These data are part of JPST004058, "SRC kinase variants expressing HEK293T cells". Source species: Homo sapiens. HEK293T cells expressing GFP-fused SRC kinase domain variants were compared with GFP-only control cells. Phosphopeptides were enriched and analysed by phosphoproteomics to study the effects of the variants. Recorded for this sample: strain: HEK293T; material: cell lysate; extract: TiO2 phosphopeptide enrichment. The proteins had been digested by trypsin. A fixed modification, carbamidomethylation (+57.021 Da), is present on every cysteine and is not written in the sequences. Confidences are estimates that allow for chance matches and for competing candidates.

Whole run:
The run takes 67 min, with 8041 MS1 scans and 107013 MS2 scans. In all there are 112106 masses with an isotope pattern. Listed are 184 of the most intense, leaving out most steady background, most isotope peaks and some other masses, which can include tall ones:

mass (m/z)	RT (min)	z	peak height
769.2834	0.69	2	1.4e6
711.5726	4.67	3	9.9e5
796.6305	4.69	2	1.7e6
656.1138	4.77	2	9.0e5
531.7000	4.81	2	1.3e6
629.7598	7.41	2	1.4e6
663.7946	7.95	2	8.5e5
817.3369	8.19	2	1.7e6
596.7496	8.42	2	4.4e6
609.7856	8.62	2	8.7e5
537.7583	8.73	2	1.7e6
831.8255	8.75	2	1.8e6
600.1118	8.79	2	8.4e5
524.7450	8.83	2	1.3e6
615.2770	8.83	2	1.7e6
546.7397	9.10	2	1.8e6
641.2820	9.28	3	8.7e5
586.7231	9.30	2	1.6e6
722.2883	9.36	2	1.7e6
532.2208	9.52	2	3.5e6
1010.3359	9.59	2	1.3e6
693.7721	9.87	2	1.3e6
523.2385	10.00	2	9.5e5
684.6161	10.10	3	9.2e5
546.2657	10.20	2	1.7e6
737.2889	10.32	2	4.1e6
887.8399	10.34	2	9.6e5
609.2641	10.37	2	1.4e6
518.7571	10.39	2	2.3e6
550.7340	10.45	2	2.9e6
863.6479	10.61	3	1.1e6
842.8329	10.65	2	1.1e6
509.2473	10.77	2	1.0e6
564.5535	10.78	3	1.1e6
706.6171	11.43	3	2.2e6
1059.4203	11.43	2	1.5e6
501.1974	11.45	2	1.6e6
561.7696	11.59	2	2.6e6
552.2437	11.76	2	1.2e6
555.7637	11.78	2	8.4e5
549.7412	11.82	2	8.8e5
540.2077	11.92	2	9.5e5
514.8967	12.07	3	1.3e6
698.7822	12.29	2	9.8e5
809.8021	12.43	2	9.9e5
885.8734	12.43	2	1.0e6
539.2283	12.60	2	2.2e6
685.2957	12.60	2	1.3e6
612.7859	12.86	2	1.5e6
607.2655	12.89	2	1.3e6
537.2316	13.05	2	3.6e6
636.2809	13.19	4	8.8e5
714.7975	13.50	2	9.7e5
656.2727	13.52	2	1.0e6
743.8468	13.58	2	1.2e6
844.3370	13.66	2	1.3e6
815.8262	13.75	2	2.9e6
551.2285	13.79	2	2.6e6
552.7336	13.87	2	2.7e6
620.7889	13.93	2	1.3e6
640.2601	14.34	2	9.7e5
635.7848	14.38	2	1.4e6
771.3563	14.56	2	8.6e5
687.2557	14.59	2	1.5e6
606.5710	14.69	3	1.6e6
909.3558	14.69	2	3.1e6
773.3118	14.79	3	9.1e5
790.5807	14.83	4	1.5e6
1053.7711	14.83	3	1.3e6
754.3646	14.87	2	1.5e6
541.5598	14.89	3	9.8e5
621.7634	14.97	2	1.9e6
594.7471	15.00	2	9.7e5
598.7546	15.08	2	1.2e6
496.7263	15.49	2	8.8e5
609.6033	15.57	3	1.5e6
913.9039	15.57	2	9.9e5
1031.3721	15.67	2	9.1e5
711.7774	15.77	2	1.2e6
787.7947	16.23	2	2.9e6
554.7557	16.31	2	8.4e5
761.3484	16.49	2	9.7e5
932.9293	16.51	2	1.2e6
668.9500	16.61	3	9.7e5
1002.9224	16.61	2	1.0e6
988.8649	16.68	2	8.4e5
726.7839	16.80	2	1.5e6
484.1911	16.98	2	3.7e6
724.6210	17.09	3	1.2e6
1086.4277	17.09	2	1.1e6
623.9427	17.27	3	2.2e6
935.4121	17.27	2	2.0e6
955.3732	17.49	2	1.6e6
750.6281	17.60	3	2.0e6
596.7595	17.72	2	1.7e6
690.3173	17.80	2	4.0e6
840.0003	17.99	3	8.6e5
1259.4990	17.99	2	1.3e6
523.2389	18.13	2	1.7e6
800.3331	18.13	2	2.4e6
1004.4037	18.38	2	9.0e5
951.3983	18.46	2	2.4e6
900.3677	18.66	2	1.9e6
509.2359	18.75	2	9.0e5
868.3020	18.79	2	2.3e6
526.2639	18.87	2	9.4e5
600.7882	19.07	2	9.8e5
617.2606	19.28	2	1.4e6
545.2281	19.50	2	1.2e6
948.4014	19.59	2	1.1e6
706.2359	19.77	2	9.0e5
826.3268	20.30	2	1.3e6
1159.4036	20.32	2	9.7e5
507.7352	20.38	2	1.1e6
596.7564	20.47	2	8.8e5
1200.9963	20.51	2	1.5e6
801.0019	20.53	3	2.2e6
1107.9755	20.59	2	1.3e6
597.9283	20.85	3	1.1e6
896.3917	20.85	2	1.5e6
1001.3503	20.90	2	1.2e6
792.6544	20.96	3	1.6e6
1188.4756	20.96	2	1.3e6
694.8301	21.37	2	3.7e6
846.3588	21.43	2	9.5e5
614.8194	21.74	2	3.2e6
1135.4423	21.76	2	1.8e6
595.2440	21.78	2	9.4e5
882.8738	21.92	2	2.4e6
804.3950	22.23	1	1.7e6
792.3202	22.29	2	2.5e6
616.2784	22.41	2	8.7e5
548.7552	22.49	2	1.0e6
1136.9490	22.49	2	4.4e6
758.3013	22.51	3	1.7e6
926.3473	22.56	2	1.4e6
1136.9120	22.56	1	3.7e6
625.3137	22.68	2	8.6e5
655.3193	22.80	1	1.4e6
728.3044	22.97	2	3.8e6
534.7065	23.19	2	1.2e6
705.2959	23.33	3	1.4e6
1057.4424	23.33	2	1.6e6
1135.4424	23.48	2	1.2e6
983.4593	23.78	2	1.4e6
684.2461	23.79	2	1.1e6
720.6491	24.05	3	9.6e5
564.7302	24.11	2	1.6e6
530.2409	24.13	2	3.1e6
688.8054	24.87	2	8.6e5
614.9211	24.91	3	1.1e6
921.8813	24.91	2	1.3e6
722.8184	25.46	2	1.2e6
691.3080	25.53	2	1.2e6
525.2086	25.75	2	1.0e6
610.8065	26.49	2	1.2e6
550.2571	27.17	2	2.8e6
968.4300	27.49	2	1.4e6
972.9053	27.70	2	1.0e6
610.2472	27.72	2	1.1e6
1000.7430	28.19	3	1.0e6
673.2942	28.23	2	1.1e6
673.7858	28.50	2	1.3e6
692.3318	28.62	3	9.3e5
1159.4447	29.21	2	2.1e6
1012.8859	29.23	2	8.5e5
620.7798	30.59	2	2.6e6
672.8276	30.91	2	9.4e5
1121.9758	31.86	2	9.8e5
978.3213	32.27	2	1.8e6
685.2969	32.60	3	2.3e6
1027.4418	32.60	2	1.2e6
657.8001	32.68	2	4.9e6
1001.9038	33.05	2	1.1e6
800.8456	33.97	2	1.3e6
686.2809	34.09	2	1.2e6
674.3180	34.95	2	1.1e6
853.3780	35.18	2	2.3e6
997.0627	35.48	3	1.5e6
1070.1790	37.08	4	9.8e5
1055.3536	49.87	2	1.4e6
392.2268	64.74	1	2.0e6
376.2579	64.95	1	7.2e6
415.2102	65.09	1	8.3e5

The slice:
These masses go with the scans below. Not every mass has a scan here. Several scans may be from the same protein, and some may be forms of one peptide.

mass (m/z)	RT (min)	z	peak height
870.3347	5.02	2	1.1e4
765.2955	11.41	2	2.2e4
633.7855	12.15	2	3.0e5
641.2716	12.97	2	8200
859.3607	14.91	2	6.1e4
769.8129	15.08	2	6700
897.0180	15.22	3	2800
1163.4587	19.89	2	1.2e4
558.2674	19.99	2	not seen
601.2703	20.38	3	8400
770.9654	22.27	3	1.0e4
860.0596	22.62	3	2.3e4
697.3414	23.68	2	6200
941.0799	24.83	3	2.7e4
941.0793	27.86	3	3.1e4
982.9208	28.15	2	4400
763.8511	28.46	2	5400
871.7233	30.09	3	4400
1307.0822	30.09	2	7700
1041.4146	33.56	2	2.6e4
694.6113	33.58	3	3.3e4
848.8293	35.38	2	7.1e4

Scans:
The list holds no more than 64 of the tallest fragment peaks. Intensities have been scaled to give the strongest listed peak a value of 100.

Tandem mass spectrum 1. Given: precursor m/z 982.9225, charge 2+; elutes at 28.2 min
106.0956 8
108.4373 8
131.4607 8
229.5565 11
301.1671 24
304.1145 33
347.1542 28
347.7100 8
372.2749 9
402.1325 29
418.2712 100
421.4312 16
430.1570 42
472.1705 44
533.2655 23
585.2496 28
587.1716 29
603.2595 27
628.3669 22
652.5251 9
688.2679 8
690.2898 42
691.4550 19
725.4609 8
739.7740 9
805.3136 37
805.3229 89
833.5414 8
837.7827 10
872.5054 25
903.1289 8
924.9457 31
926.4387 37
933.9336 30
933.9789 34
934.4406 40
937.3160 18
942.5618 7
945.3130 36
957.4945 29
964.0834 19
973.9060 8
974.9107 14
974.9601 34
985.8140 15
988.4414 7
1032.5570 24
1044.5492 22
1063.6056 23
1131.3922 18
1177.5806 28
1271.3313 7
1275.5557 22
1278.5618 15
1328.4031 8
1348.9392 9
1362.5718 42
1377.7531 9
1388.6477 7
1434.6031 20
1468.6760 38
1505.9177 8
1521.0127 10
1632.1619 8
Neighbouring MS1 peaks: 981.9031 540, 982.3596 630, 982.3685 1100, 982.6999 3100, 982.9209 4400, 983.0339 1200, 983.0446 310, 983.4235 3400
Match: SSELDASDSSSSS[Phospho]NLSLAK
Match confidence: 20%
Other possibilities: SSELDASDSSS[Phospho]SSNLSLAK, 20%; SSELDASDSS[Phospho]SSSNLSLAK, 20%; SSELDASDSSSS[Phospho]SNLSLAK, 20%
These differ only in where the modification sits.
Annotated peaks, taking the likeliest candidate:
mz,ion
418.2712,y4
805.3229,b8
690.2898,b7
1362.5718,y13
934.4406,parent-H3PO4(2+) isotope
304.1145,b3
933.9336,parent-H3PO4(2+)
585.2496,b6-H2O
1177.5806,y12-H3PO4
603.2595,b6
628.3669,y6-NH3
1275.5557,y12
973.9060,parent-H2O(2+)

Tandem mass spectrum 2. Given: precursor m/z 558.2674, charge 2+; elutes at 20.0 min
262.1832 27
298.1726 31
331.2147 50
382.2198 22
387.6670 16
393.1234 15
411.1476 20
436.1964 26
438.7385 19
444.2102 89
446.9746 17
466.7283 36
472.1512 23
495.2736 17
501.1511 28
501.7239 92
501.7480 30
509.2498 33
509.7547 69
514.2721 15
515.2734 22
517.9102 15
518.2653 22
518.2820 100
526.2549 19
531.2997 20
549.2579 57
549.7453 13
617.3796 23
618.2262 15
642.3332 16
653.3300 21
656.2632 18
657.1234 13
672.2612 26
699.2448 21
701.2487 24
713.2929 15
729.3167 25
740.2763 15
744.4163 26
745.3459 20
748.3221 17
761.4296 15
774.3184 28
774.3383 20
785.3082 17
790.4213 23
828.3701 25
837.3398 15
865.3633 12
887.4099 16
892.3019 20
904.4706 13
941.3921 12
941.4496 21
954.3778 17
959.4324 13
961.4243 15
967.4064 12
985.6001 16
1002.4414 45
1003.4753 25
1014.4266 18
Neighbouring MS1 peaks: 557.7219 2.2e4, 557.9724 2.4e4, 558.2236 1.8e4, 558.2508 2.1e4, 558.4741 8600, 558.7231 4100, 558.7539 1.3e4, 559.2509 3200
Match: IDIY[Phospho]AERR
Match confidence: 99%
Annotated peaks:
mz,ion
501.7239,y7(2+)
444.2102,y6(2+)
549.2579,parent-H2O(2+)
331.2147,y2
1002.4414,y7
774.3383,y5
531.2997,y4
656.2632,b5
785.3082,b6
887.4099,y6
387.6670,y5(2+)
514.2721,y4-NH3
549.7453,parent-NH3(2+)

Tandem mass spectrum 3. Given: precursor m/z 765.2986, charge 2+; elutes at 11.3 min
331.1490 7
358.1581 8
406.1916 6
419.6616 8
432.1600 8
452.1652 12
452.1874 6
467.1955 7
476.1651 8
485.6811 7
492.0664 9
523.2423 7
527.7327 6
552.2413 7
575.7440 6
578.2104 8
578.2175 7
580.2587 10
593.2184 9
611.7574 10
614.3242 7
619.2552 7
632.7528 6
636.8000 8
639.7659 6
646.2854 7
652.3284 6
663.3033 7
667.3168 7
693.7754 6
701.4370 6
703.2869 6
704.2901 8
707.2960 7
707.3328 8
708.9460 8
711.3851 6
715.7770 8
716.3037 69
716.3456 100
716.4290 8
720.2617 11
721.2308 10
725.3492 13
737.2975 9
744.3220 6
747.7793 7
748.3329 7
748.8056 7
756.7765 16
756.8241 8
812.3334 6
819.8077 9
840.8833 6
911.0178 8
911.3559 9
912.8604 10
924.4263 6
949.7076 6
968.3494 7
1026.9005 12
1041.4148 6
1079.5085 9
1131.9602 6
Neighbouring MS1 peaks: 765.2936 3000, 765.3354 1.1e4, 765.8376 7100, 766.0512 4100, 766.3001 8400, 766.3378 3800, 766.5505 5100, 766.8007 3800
Match: NQSHSS[Phospho]PSVS[Phospho]PSR
Match confidence: 25%
Other possibilities: NQSHS[Phospho]SPSVS[Phospho]PSR, 20%; NQSHSS[Phospho]PS[Phospho]VSPSR, 15%; NQSHSS[Phospho]PSVSPS[Phospho]R, 10%
These differ only in where the modification sits.
Annotated peaks, taking the likeliest candidate:
mz,ion
716.3037,parent-H3PO4(2+)
756.7765,parent-NH3(2+)
721.2308,b6
614.3242,y6-H3PO4
467.1955,b4
711.3851,y7-H3PO4

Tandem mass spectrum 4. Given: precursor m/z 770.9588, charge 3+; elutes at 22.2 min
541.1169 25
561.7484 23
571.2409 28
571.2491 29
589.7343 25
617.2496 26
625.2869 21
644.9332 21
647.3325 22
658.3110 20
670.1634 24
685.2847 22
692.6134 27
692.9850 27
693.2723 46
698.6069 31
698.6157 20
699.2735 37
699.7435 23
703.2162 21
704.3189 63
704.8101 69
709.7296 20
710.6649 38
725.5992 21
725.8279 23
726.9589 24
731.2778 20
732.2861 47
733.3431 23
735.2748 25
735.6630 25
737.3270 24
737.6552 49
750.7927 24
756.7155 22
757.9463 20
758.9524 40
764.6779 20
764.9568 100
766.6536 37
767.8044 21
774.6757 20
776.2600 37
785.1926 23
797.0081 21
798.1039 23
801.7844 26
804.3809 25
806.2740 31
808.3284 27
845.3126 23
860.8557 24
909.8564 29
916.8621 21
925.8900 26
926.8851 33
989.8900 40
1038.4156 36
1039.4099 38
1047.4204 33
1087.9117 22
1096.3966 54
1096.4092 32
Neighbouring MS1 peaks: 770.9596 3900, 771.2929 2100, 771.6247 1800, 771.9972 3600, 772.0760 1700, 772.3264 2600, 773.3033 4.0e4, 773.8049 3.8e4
Match: ERDTS[Phospho]PDKGELVS[Phospho]DEEEDT
Match confidence: 80%
Other possibilities: ERDT[Phospho]SPDKGELVS[Phospho]DEEEDT, 10%
These differ only in where the modification sits.
Annotated peaks, taking the likeliest candidate:
mz,ion
764.9568,parent-H2O(3+)
704.3189,b12(2+)
1096.3966,b18(2+)
989.8900,b17-H3PO4(2+)
1047.4204,b18-H3PO4(2+)
806.2740,y7-H3PO4
909.8564,b15(2+)
571.2491,b5-H3PO4
541.1169,internal S[Phospho]DEE
860.8557,b15-H3PO4(2+)
845.3126,b14(2+)

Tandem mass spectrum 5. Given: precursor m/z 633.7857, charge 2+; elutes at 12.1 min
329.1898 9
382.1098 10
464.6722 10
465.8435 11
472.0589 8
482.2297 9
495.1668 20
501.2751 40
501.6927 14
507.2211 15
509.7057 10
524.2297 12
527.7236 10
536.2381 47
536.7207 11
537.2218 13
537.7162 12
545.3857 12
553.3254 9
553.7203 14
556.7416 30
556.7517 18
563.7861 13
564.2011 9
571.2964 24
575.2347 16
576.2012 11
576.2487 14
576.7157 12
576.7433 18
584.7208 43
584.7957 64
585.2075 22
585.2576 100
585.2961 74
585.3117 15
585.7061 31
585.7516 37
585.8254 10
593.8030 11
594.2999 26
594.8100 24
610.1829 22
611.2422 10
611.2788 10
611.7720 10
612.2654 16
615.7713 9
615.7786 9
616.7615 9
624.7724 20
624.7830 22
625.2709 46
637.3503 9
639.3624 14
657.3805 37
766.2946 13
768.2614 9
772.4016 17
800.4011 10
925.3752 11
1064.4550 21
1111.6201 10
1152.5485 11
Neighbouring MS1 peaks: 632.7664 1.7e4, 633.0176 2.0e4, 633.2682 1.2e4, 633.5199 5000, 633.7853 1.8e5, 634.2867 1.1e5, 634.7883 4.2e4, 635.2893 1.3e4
Match: PGPY[Phospho]DRPGTAR
Match confidence: 98%
Annotated peaks:
mz,ion
585.2576,y10(2+)
585.2961,parent-H3PO4(2+) isotope
584.7957,parent-H3PO4(2+)
625.2709,parent-NH3(2+)
501.2751,y5
657.3805,y6
610.1829,b5
624.7830,parent-H2O(2+)
495.1668,b4
556.7517,y9(2+)
576.7433,y10-NH3(2+)
772.4016,y7
639.3624,y6-H2O
576.2487,y10-H2O(2+)
766.2946,b6
537.7162,b10-H2O(2+)
329.1898,y6(2+)

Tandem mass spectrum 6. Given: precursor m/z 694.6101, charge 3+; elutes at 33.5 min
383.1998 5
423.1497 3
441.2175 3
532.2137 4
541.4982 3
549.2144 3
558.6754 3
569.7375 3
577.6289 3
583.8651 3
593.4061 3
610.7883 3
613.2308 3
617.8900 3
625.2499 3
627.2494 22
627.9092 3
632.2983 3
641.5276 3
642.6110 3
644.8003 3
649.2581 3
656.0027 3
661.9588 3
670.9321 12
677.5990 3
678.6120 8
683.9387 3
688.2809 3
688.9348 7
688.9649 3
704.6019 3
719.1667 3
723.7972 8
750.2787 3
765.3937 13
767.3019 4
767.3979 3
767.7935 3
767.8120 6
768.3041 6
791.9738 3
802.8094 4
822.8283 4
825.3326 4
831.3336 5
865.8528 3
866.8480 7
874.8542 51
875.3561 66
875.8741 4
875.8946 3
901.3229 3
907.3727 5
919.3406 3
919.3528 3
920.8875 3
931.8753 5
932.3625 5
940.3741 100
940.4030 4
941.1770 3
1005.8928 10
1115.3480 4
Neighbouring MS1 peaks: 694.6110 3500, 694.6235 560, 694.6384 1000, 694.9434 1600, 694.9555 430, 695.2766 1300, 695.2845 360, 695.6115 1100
Match: AMMSQSGHEY[Phospho]DPINYMK
Match confidence: 99%
Annotated peaks:
mz,ion
940.3741,y15(2+)
875.3561,y14(2+) isotope
874.8542,y14(2+)
627.2494,y15(3+)
765.3937,y6
670.9321,y16(3+)
1005.8928,y16(2+)
723.7972,y11(2+)
688.9348,parent-NH3(3+)
383.1998,y6(2+)
831.3336,y13(2+)
931.8753,y15-NH3(2+)
822.8283,y13-NH3(2+)
767.3019,y12(2+)
865.8528,y14-H2O(2+)
441.2175,y3
661.9588,parent-H3PO4(3+)
549.2144,b5

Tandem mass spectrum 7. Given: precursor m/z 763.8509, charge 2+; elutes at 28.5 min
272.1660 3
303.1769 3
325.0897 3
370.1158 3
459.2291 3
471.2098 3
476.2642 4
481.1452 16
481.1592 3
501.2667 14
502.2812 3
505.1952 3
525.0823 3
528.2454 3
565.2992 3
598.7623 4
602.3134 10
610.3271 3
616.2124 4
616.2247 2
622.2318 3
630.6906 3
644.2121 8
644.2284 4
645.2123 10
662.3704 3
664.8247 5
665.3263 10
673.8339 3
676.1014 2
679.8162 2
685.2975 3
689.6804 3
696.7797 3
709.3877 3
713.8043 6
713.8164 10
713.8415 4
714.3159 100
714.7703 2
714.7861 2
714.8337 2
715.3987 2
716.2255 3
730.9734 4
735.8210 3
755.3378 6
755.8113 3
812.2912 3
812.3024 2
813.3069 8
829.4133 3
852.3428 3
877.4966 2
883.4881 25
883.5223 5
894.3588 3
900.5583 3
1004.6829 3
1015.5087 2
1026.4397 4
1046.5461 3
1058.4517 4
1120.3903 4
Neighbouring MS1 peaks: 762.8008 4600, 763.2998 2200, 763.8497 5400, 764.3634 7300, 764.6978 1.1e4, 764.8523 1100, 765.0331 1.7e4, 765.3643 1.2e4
Match: HEEEATDITPAADK
Match confidence: 60%
Annotated peaks:
mz,ion
501.2667,y5
602.3134,y6
755.3378,parent-NH3(2+)
1026.4397,b9
715.3987,y7
812.3024,b7

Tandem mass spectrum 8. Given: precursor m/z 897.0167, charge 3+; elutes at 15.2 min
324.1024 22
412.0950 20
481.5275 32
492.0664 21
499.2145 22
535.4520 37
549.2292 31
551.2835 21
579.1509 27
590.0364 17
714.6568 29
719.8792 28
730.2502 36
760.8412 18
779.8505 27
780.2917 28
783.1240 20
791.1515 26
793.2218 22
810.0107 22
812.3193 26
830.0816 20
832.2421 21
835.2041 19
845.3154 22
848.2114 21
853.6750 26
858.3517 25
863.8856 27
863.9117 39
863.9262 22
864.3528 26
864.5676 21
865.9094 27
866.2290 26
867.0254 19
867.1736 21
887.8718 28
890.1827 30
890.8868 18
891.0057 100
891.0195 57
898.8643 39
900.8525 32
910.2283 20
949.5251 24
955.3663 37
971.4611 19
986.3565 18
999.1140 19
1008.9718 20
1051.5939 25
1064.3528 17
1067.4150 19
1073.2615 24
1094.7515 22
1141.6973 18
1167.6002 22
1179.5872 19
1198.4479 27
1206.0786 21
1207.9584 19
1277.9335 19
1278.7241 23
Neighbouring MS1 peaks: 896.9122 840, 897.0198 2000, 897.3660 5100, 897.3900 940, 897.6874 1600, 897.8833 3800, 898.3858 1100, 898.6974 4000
Match: ES[Phospho]DHSRSSS[Phospho]PTAGPSTEGAEGPEEK
Match confidence: 10%
Other possibilities: ESDHS[Phospho]RSSS[Phospho]PTAGPSTEGAEGPEEK, 10%; ESDHSRSS[Phospho]S[Phospho]PTAGPSTEGAEGPEEK, 5%; ESDHSRS[Phospho]SS[Phospho]PTAGPSTEGAEGPEEK, 5%
These differ only in where the modification sits.
Annotated peaks, taking the likeliest candidate:
mz,ion
891.0057,parent-H2O(3+)
730.2502,b13(2+)
1198.4479,b23-H2O(2+)
864.3528,parent-H3PO4(3+)

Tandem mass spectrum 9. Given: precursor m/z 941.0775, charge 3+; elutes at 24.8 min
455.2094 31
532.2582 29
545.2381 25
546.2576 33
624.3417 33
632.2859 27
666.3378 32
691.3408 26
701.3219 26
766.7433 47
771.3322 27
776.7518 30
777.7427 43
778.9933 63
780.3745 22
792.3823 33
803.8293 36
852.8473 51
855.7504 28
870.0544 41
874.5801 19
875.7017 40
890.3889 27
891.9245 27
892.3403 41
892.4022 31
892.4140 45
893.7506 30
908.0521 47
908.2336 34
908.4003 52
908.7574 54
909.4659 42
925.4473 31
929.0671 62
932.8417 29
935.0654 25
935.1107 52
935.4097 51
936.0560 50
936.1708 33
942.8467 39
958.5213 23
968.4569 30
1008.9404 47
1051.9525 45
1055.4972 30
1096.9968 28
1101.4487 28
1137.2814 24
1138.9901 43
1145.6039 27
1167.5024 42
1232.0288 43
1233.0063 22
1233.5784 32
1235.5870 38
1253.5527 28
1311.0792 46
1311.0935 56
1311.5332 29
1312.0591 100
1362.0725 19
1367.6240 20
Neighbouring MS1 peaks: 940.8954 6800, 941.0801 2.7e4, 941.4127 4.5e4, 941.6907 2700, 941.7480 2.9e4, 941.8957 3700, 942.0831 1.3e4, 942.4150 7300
Match: VTGTEGSSSTLVDY[Phospho]TSTSSTGGS[Phospho]PVRK
Match confidence: 40%
Other possibilities: VTGTEGSSSTLVDYT[Phospho]STSSTGGS[Phospho]PVRK, 15%; VTGTEGSSSTLVDYTS[Phospho]TSSTGGS[Phospho]PVRK, 15%
These differ only in where the modification sits.
Annotated peaks, taking the likeliest candidate:
mz,ion
908.4003,parent-H3PO4(3+)
935.4097,parent-NH3(3+)
908.0521,y26(3+)
1311.0792,y25(2+)
1051.9525,y19(2+)
1138.9901,y21(2+)
1232.0288,y23(2+)
1167.5024,y22(2+)
666.3378,y5
1233.5784,y24-H3PO4(2+)
1055.4972,y10
968.4569,y9
632.2859,b7
1145.6039,y12-H3PO4
701.3219,b8-H2O
935.0654,parent-H2O(3+)
780.3745,y7

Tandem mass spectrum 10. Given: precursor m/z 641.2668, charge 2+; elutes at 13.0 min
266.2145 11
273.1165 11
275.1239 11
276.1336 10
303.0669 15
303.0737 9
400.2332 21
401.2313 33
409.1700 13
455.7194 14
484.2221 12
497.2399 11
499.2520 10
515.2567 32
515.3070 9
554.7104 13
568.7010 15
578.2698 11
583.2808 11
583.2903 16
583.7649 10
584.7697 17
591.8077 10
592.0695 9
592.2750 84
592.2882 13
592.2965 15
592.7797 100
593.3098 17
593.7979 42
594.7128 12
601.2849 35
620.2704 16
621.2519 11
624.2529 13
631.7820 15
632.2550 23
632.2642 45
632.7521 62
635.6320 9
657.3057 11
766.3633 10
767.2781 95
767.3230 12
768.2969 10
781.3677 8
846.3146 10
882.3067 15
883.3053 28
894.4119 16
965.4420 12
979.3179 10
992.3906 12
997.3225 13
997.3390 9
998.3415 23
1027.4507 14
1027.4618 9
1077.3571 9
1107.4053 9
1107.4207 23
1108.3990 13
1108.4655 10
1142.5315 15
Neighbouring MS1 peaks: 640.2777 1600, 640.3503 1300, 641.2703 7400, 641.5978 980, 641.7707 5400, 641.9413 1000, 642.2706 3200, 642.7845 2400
Match: RKDDSY[Phospho]FDR
Match confidence: 90%
Other possibilities: RKDDS[Phospho]YFDR, 10%
These differ only in where the modification sits.
Annotated peaks, taking the likeliest candidate:
mz,ion
592.7797,parent-H3PO4(2+) isotope
767.2781,y5
592.2750,parent-H3PO4(2+)
632.7521,parent-NH3(2+)
632.2642,parent-H2O(2+)
515.2567,b4
1107.4207,b8
400.2332,b3
882.3067,y6
554.7104,y8-NH3(2+)
1108.3990,y8-NH3
997.3225,y7
992.3906,b7
273.1165,y2-NH3
497.2399,b4-H2O
979.3179,y7-H2O

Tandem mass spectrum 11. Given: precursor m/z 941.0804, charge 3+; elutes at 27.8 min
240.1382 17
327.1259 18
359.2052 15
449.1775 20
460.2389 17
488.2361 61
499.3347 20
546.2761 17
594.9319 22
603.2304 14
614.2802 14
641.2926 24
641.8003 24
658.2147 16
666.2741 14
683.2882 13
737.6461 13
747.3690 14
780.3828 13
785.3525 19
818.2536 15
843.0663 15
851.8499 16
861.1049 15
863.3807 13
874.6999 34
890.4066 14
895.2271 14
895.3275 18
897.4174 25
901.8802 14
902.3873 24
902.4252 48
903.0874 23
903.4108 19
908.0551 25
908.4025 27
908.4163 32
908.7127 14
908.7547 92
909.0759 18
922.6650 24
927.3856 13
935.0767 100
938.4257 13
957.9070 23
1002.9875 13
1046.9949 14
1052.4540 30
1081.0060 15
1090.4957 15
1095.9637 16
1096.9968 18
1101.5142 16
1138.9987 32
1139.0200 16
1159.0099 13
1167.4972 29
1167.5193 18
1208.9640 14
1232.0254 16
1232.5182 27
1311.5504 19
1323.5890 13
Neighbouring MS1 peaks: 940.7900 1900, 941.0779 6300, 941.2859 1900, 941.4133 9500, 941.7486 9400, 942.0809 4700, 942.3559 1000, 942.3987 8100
Match: VTGTEGSSSTLVDY[Phospho]TSTSSTGGS[Phospho]PVRK
Match confidence: 40%
Other possibilities: VTGTEGSSSTLVDYTSTS[Phospho]STGGS[Phospho]PVRK, 10%; VTGTEGSSSTLVDYTS[Phospho]TSSTGGS[Phospho]PVRK, 10%; VTGTEGSSSTLVDYTSTSS[Phospho]TGGS[Phospho]PVRK, 5%
These differ only in where the modification sits.
Annotated peaks, taking the likeliest candidate:
mz,ion
935.0767,parent-H2O(3+)
908.7547,parent-H3PO4(3+) isotope
488.2361,b5
908.4163,parent-H3PO4(3+)
1138.9987,y21(2+)
1167.4972,y22(2+)
1232.5182,y23(2+) isotope
908.0551,y26(3+)
957.9070,y17(2+)
499.3347,y4
460.2389,a5
240.1382,b3-H2O
1232.0254,y23(2+)
851.8499,y15(2+)
614.2802,b7-H2O
780.3828,y7

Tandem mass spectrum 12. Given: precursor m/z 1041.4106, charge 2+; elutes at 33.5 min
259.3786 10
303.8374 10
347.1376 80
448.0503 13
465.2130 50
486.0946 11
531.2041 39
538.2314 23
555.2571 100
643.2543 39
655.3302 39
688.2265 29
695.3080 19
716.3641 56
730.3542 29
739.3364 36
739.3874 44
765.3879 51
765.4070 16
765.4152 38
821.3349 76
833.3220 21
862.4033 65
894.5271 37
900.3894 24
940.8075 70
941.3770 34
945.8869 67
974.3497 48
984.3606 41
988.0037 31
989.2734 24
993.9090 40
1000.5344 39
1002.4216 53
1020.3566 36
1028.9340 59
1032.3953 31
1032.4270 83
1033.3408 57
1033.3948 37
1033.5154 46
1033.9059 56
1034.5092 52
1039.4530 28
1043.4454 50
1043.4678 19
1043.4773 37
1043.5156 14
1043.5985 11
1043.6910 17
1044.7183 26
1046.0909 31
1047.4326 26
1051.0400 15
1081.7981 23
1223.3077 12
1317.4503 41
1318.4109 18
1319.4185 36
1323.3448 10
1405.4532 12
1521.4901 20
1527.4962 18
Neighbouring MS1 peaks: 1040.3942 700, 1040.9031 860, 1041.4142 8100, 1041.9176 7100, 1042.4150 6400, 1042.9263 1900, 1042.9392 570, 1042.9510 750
Match: AMMSQS[Phospho]GHEYDPINYMK
Match confidence: 30%
Other possibilities: AMMS[Phospho]QSGHEYDPINYMK, 25%
These differ only in where the modification sits.
Annotated peaks, taking the likeliest candidate:
mz,ion
555.2571,y4
862.4033,y7-H2O
765.3879,y6
1317.4503,b11
531.2041,b5-H2O
1043.4773,y8
941.3770,b9-H3PO4
1032.3953,parent-H2O(2+)
538.2314,y4-NH3

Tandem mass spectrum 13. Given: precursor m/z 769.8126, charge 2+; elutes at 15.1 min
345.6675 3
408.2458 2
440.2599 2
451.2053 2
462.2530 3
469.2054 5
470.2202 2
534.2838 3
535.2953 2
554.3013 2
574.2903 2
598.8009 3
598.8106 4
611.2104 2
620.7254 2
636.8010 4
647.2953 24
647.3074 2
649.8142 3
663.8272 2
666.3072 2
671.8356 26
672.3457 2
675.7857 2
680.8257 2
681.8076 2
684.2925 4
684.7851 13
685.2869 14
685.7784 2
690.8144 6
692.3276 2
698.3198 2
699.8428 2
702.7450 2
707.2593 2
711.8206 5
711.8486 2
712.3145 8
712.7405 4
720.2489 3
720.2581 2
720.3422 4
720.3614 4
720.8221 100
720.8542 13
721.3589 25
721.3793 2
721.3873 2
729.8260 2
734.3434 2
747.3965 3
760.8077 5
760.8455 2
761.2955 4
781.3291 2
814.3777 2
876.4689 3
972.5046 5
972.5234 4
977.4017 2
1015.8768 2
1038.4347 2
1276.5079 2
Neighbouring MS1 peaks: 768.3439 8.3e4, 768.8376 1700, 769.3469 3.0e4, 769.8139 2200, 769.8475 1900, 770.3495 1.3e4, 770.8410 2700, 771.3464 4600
Match: RT[Phospho]LSNES[Phospho]EESVK
Match confidence: 40%
Other possibilities: RTLS[Phospho]NES[Phospho]EESVK, 40%
These differ only in where the modification sits.
Annotated peaks, taking the likeliest candidate:
mz,ion
720.8221,parent-H3PO4(2+)
760.8077,parent-H2O(2+)
761.2955,parent-NH3(2+)
462.2530,y4
451.2053,b3
440.2599,b4-H3PO4
781.3291,b6
554.3013,b5-H3PO4

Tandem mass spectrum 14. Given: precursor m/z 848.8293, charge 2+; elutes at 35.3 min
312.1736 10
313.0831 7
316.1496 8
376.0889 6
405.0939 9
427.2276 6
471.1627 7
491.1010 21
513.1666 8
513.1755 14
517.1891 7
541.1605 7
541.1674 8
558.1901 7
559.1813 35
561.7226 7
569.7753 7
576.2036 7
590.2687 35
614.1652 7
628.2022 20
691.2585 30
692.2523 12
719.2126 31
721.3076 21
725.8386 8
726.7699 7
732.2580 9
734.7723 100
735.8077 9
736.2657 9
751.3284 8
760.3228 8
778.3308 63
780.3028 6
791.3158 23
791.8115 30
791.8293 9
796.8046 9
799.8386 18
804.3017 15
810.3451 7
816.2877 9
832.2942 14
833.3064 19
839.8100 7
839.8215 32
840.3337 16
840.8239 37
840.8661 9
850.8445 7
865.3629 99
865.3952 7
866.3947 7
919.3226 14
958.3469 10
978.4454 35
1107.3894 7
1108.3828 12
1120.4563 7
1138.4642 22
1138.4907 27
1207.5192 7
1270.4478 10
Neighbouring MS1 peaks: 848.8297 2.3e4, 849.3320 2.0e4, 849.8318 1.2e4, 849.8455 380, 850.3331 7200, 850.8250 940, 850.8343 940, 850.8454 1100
Match: DLSY[Phospho]CLSGMYDHR
Match confidence: 99%
Annotated peaks:
mz,ion
734.7723,y11(2+)
865.3629,y7
778.3308,y6
978.4454,y8
559.1813,b4
590.2687,y4
839.8215,parent-H2O(2+)
719.2126,b5
691.2585,y10(2+)
791.8115,y12(2+) isotope
791.3158,y12(2+)
1138.4642,y9
721.3076,y5
491.1010,internal SY[Phospho]C
799.8386,parent-H3PO4(2+)
804.3017,a6
832.2942,b6
919.3226,b7
312.1736,y2
1270.4478,b10
958.3469,b8-H2O
760.3228,y6-H2O
316.1496,b3
541.1674,b4-H2O
1120.4563,y9-H2O
1107.3894,b9

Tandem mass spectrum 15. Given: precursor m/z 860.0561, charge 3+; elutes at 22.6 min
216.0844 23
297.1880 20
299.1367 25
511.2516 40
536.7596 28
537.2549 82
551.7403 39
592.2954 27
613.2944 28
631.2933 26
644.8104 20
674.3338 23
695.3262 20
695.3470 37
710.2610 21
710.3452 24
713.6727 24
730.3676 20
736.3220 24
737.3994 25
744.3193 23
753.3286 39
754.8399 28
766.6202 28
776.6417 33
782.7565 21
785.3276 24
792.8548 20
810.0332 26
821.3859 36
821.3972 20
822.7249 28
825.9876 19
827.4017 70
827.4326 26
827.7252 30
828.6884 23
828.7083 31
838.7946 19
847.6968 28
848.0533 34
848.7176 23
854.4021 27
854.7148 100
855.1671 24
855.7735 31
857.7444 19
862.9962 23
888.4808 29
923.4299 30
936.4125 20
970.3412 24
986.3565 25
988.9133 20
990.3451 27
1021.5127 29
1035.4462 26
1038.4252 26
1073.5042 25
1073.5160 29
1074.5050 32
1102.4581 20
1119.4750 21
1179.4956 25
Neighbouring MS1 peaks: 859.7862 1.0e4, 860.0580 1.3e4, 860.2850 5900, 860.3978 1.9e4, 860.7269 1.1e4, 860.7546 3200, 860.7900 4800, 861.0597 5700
Match: APKPPTDGSTS[Phospho]PTSTPSEDQEALGK
Match confidence: 30%
Other possibilities: APKPPTDGS[Phospho]TSPTSTPSEDQEALGK, 15%; APKPPT[Phospho]DGSTSPTSTPSEDQEALGK, 10%; APKPPTDGST[Phospho]SPTSTPSEDQEALGK, 5%
These differ only in where the modification sits.
Annotated peaks, taking the likeliest candidate:
mz,ion
537.2549,y10(2+)
827.4017,parent-H3PO4(3+)
511.2516,b11-H3PO4(2+)
753.3286,b15(2+)
1073.5160,y10
1021.5127,b11-H3PO4
631.2933,y12(2+)
1035.4462,y20-H2O(2+)
1179.4956,b23-NH3(2+)
744.3193,b15-H2O(2+)
1119.4750,b11
792.8548,b16-H2O(2+)
936.4125,y18(2+)
1102.4581,b11-NH3
297.1880,b3

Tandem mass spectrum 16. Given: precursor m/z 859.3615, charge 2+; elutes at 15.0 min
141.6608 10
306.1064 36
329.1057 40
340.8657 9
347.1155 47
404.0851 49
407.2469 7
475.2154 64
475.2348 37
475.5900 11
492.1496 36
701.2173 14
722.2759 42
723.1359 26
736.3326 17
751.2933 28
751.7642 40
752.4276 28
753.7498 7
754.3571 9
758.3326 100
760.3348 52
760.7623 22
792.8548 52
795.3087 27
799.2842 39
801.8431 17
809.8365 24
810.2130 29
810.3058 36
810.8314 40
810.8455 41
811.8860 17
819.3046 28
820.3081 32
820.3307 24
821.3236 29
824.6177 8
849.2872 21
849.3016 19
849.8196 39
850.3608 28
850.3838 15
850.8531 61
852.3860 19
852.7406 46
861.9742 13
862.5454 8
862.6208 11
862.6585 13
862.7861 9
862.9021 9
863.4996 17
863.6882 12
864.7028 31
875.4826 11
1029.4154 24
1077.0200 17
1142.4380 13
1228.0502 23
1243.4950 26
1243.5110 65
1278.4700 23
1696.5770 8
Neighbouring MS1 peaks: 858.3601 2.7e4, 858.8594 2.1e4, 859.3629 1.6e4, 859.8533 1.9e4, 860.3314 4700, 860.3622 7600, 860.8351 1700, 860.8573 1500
Match: SDSGKPYYY[Phospho]NSQTK
Match confidence: 80%
Annotated peaks:
mz,ion
758.3326,y12(2+)
1243.5110,y9
475.2154,b5
850.8531,parent-NH3(2+)
347.1155,b4
329.1057,b4-H2O
850.3608,parent-H2O(2+)
820.3307,y6

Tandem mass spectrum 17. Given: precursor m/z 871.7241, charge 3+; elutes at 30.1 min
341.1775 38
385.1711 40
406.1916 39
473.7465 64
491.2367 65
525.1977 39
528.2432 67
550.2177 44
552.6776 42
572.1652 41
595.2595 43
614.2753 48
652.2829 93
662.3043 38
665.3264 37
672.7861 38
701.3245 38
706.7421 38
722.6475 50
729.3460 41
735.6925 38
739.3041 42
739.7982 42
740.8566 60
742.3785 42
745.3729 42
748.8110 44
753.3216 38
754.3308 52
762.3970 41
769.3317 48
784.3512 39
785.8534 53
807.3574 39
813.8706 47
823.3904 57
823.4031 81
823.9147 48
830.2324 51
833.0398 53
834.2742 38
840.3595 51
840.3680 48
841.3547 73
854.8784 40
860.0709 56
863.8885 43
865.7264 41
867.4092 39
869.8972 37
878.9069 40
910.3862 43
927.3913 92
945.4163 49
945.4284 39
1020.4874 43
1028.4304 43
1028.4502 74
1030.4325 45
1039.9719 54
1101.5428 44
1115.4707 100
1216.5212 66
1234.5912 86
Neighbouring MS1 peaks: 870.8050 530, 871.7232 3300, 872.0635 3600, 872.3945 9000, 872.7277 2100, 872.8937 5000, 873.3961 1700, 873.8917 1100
Match: VTGTEGSSSTLVDYTSTSSTGGS[Phospho]PVR
Match confidence: 90%
Annotated peaks:
mz,ion
1115.4707,y11
652.2829,y6
927.3913,y9
1234.5912,b13
1028.4502,y10
1216.5212,y12
840.3595,y8
614.2753,b7-H2O
1101.5428,b12-H2O
595.2595,y5
1020.4874,b11
742.3785,y8-H3PO4
739.3041,y14-NH3(2+)
865.7264,parent-H2O(3+)
341.1775,b4-H2O
753.3216,y7

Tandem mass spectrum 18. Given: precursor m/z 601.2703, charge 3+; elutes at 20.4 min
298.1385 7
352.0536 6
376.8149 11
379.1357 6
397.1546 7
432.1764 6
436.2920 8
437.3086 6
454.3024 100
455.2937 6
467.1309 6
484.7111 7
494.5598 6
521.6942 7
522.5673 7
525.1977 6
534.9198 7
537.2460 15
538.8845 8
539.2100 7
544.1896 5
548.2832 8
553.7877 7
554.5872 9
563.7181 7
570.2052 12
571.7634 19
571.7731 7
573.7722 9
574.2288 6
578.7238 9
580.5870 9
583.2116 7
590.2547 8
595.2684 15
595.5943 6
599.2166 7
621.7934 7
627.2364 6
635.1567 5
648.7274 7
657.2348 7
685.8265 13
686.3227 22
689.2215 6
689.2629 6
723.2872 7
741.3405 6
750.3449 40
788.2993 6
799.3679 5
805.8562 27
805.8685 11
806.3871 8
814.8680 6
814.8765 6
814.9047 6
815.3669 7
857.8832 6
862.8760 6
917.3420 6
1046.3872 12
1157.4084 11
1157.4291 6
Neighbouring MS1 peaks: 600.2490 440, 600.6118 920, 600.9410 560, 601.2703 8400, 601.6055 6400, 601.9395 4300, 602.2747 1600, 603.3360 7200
Match: SSQEEVRSY[Phospho]SDPPLK
Match confidence: 85%
Annotated peaks:
mz,ion
454.3024,y4
750.3449,y12(2+)
805.8562,y13-NH3(2+)
571.7634,y9(2+)
595.2684,parent-H2O(3+)
685.8265,y11(2+)
436.2920,y4-H2O
484.7111,y8-H2O(2+)
723.2872,b12(2+)
857.8832,y14(2+)
595.5943,parent-NH3(3+)
741.3405,y12-H2O(2+)
432.1764,b4
544.1896,b5-NH3
799.3679,b7-NH3

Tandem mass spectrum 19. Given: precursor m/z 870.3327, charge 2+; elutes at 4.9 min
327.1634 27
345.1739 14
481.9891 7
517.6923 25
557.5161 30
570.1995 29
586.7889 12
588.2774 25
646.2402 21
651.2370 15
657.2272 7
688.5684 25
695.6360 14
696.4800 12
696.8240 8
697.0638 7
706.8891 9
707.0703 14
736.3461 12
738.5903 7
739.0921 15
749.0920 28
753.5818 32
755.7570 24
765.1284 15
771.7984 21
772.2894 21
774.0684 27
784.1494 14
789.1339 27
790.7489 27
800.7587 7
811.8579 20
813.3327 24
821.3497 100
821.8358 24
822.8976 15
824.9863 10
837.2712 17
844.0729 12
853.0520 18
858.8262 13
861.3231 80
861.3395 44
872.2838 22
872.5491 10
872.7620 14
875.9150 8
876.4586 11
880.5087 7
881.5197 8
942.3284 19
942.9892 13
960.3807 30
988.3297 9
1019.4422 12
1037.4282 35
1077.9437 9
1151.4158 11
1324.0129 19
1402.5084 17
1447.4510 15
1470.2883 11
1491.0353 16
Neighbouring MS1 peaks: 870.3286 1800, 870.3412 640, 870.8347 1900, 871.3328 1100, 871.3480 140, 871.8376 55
Match: KTDY[Phospho]DTREY[Phospho]SSSK
Match confidence: 70%
Other possibilities: KTDY[Phospho]DTREYS[Phospho]SSK, 5%; KTDY[Phospho]DTREYSSS[Phospho]K, 5%
These differ only in where the modification sits.
Annotated peaks, taking the likeliest candidate:
mz,ion
861.3231,parent-H2O(2+)
1037.4282,y8
960.3807,b7
570.1995,b4-H2O
327.1634,b3-H2O
755.7570,y11(2+)
651.2370,y5
345.1739,b3

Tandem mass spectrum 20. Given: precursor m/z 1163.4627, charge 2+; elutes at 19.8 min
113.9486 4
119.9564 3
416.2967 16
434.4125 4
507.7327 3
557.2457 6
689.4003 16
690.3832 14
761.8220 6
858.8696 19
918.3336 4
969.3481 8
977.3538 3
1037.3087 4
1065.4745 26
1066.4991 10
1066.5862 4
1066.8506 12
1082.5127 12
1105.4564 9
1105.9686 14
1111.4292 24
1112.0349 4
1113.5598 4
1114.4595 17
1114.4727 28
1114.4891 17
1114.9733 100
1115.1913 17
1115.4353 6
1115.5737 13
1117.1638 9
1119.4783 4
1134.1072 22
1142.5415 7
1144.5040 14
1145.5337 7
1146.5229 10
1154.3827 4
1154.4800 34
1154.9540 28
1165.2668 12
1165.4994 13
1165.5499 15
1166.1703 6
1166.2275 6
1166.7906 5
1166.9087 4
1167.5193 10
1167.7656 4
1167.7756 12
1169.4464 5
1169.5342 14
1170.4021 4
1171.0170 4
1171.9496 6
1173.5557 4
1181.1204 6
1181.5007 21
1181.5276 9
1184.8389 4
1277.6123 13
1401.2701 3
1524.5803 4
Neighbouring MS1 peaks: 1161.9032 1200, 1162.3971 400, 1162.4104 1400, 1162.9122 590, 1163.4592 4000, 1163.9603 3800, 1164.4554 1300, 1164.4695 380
Match: KDS[Phospho]NELS[Phospho]DSAGEEDSADLKR
Match confidence: 30%
Other possibilities: KDSNELS[Phospho]DS[Phospho]AGEEDSADLKR, 15%; KDS[Phospho]NELSDS[Phospho]AGEEDSADLKR, 15%
These differ only in where the modification sits.
Annotated peaks, taking the likeliest candidate:
mz,ion
1154.9540,parent-NH3(2+)
1114.4727,parent-H3PO4(2+)
689.4003,y6
416.2967,y3
1277.6123,y12
1173.5557,y11-NH3

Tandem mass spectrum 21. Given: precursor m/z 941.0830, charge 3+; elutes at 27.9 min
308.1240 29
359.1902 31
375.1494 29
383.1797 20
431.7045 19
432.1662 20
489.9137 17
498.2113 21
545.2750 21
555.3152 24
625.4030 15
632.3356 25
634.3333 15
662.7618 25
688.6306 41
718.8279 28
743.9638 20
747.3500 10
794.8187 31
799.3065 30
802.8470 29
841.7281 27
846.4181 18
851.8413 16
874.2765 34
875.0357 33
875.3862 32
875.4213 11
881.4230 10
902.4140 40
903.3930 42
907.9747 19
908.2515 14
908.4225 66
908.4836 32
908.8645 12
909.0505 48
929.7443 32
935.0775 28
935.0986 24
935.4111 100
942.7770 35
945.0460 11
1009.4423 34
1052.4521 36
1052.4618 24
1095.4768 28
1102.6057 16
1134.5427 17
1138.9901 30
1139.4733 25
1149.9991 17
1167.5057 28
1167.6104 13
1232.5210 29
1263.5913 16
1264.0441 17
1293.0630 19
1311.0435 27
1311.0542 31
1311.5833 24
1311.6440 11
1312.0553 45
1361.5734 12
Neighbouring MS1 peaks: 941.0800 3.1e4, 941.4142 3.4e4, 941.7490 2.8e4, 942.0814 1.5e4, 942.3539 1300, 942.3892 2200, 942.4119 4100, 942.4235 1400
Match: VTGTEGSSSTLVDY[Phospho]TSTSSTGGS[Phospho]PVRK
Match confidence: 45%
Other possibilities: VTGTEGSSSTLVDYTSTSS[Phospho]TGGS[Phospho]PVRK, 10%; VTGTEGSSSTLVDYTS[Phospho]TSSTGGS[Phospho]PVRK, 10%; VTGTEGSSSTLVDYTSTS[Phospho]STGGS[Phospho]PVRK, 5%
These differ only in where the modification sits.
Annotated peaks, taking the likeliest candidate:
mz,ion
935.4111,parent-NH3(3+)
908.4225,parent-H3PO4(3+)
1311.0542,y25(2+)
359.1902,b4
1138.9901,y21(2+)
375.1494,internal TEGS
802.8470,y15-H3PO4(2+)
935.0775,parent-H2O(3+)
1167.5057,y22(2+)
1095.4768,y20(2+)
851.8413,y15(2+)
1361.5734,y26(2+)
881.4230,y8

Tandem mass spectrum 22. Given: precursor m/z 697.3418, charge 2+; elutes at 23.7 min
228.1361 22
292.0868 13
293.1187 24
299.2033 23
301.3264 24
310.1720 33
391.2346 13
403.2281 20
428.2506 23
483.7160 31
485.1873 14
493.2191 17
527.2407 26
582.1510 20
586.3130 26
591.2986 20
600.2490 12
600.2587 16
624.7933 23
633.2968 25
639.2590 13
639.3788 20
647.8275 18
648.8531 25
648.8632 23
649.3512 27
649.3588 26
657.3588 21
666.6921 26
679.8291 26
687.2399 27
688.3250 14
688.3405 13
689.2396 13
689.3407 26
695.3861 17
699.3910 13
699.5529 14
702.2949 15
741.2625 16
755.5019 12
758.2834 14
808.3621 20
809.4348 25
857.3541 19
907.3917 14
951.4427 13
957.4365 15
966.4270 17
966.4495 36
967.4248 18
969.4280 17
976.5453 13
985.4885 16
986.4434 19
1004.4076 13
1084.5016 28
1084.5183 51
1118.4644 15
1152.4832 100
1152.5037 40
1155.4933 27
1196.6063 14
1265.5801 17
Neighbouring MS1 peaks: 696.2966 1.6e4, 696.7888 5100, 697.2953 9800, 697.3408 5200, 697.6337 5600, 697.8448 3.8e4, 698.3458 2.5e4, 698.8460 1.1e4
Match: KIGEGTY[Phospho]GVVYK
Match confidence: 99%
Annotated peaks:
mz,ion
1152.5037,y10
310.1720,y2
483.7160,y8(2+)
1084.5016,b10
586.3130,b6
633.2968,y11(2+)
624.7933,y11-NH3(2+)
428.2506,b4
299.2033,b3
808.3621,y6
967.4248,b9-H2O
966.4270,y8
1265.5801,y11
493.2191,b9(2+)
391.2346,y3-H2O
688.3405,parent-H2O(2+)

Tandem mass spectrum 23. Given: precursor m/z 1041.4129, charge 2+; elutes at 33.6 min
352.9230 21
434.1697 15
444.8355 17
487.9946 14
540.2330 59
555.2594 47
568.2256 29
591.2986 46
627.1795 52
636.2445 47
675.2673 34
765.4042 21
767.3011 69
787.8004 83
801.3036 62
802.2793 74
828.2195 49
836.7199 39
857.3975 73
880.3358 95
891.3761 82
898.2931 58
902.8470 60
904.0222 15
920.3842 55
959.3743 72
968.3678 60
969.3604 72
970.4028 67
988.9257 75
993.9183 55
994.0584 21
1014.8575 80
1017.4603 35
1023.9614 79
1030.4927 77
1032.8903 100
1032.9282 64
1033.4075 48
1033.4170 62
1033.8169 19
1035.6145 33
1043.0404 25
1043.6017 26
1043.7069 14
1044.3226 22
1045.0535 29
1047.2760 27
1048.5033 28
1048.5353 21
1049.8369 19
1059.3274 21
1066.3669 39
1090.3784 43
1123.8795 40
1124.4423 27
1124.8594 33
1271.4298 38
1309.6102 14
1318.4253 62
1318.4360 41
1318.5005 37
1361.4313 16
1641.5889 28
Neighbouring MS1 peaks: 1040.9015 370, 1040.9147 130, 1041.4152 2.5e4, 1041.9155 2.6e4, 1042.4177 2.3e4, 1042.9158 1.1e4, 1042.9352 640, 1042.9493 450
Match: AMMSQSGHEY[Phospho]DPINYMK
Match confidence: 45%
Other possibilities: AMMSQS[Phospho]GHEYDPINYMK, 35%; AMMS[Phospho]QSGHEYDPINYMK, 20%
These differ only in where the modification sits.
Annotated peaks, taking the likeliest candidate:
mz,ion
1032.8903,parent-NH3(2+)
959.3743,b9
767.3011,y12(2+)
968.3678,b16(2+)
902.8470,b15(2+)
636.2445,b6
555.2594,y4
675.2673,b7-H2O
1641.5889,b14
765.4042,y6

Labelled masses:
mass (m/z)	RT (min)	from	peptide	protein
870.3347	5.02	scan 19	KTDY[Phospho]DTREY[Phospho]SSSK (site uncertain)	RBBP6
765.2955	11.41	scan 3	NQSHSS[Phospho]PSVS[Phospho]PSR (only a guess)	RBBP6, if the peptide is right
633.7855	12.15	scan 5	PGPY[Phospho]DRPGTAR	HNRNPF
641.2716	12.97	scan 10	RKDDSY[Phospho]FDR (site uncertain)	NCOA5
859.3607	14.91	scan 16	SDSGKPYYY[Phospho]NSQTK (uncertain)	PRPF40A, if the peptide is right
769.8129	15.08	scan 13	RT[Phospho]LSNES[Phospho]EESVK (only a guess)	KDM2B, if the peptide is right
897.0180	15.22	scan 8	ES[Phospho]DHSRSSS[Phospho]PTAGPSTEGAEGPEEK (only a guess)	KDM2B, if the peptide is right
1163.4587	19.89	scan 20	KDS[Phospho]NELS[Phospho]DSAGEEDSADLKR (only a guess)	MORC2, if the peptide is right
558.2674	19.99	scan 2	IDIY[Phospho]AERR	MORC2
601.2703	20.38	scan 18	SSQEEVRSY[Phospho]SDPPLK	HNRNPF
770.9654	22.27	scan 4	ERDTS[Phospho]PDKGELVS[Phospho]DEEEDT (site uncertain)	TBC1D2B
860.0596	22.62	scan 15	APKPPTDGSTS[Phospho]PTSTPSEDQEALGK (only a guess)	KDM2B, if the peptide is right
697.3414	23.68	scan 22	KIGEGTY[Phospho]GVVYK	CDK1 (or a close relative)
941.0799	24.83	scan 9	VTGTEGSSSTLVDY[Phospho]TSTSSTGGS[Phospho]PVRK (only a guess)	RBBP6, if the peptide is right
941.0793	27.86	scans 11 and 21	VTGTEGSSSTLVDY[Phospho]TSTSSTGGS[Phospho]PVRK (only a guess)	RBBP6, if the peptide is right
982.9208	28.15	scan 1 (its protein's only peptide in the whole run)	SSELDASDSSSSS[Phospho]NLSLAK (only a guess)	MARK3, if the peptide is right (rests on one peptide)
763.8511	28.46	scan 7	HEEEATDITPAADK (uncertain)	ZNF646, if the peptide is right
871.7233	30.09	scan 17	VTGTEGSSSTLVDYTSTSSTGGS[Phospho]PVR	RBBP6
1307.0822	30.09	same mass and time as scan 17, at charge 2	VTGTEGSSSTLVDYTSTSSTGGS[Phospho]PVR	RBBP6
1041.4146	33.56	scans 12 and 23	AMMSQSGHEY[Phospho]DPINYMK (site uncertain)	RBBP6
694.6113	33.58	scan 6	AMMSQSGHEY[Phospho]DPINYMK	RBBP6
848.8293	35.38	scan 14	DLSY[Phospho]CLSGMYDHR	HNRNPF

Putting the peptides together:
- Scans 5, 14 and 18: 3 peptides of Heterogeneous nuclear ribonucleoprotein F (HNRNPF, P52597). These scans cover residues 186-200, 207-217 and 263-275 of its 415 residues.
- Scans 6, 17, 19 and 23: 3 peptides of E3 ubiquitin-protein ligase RBBP6 (RBBP6, Q7Z6E9). These scans cover residues 133-149, 1255-1280 and 1474-1486 of its 1792 residues. Scans 3, 9, 11, 12 and 21 may belong here too.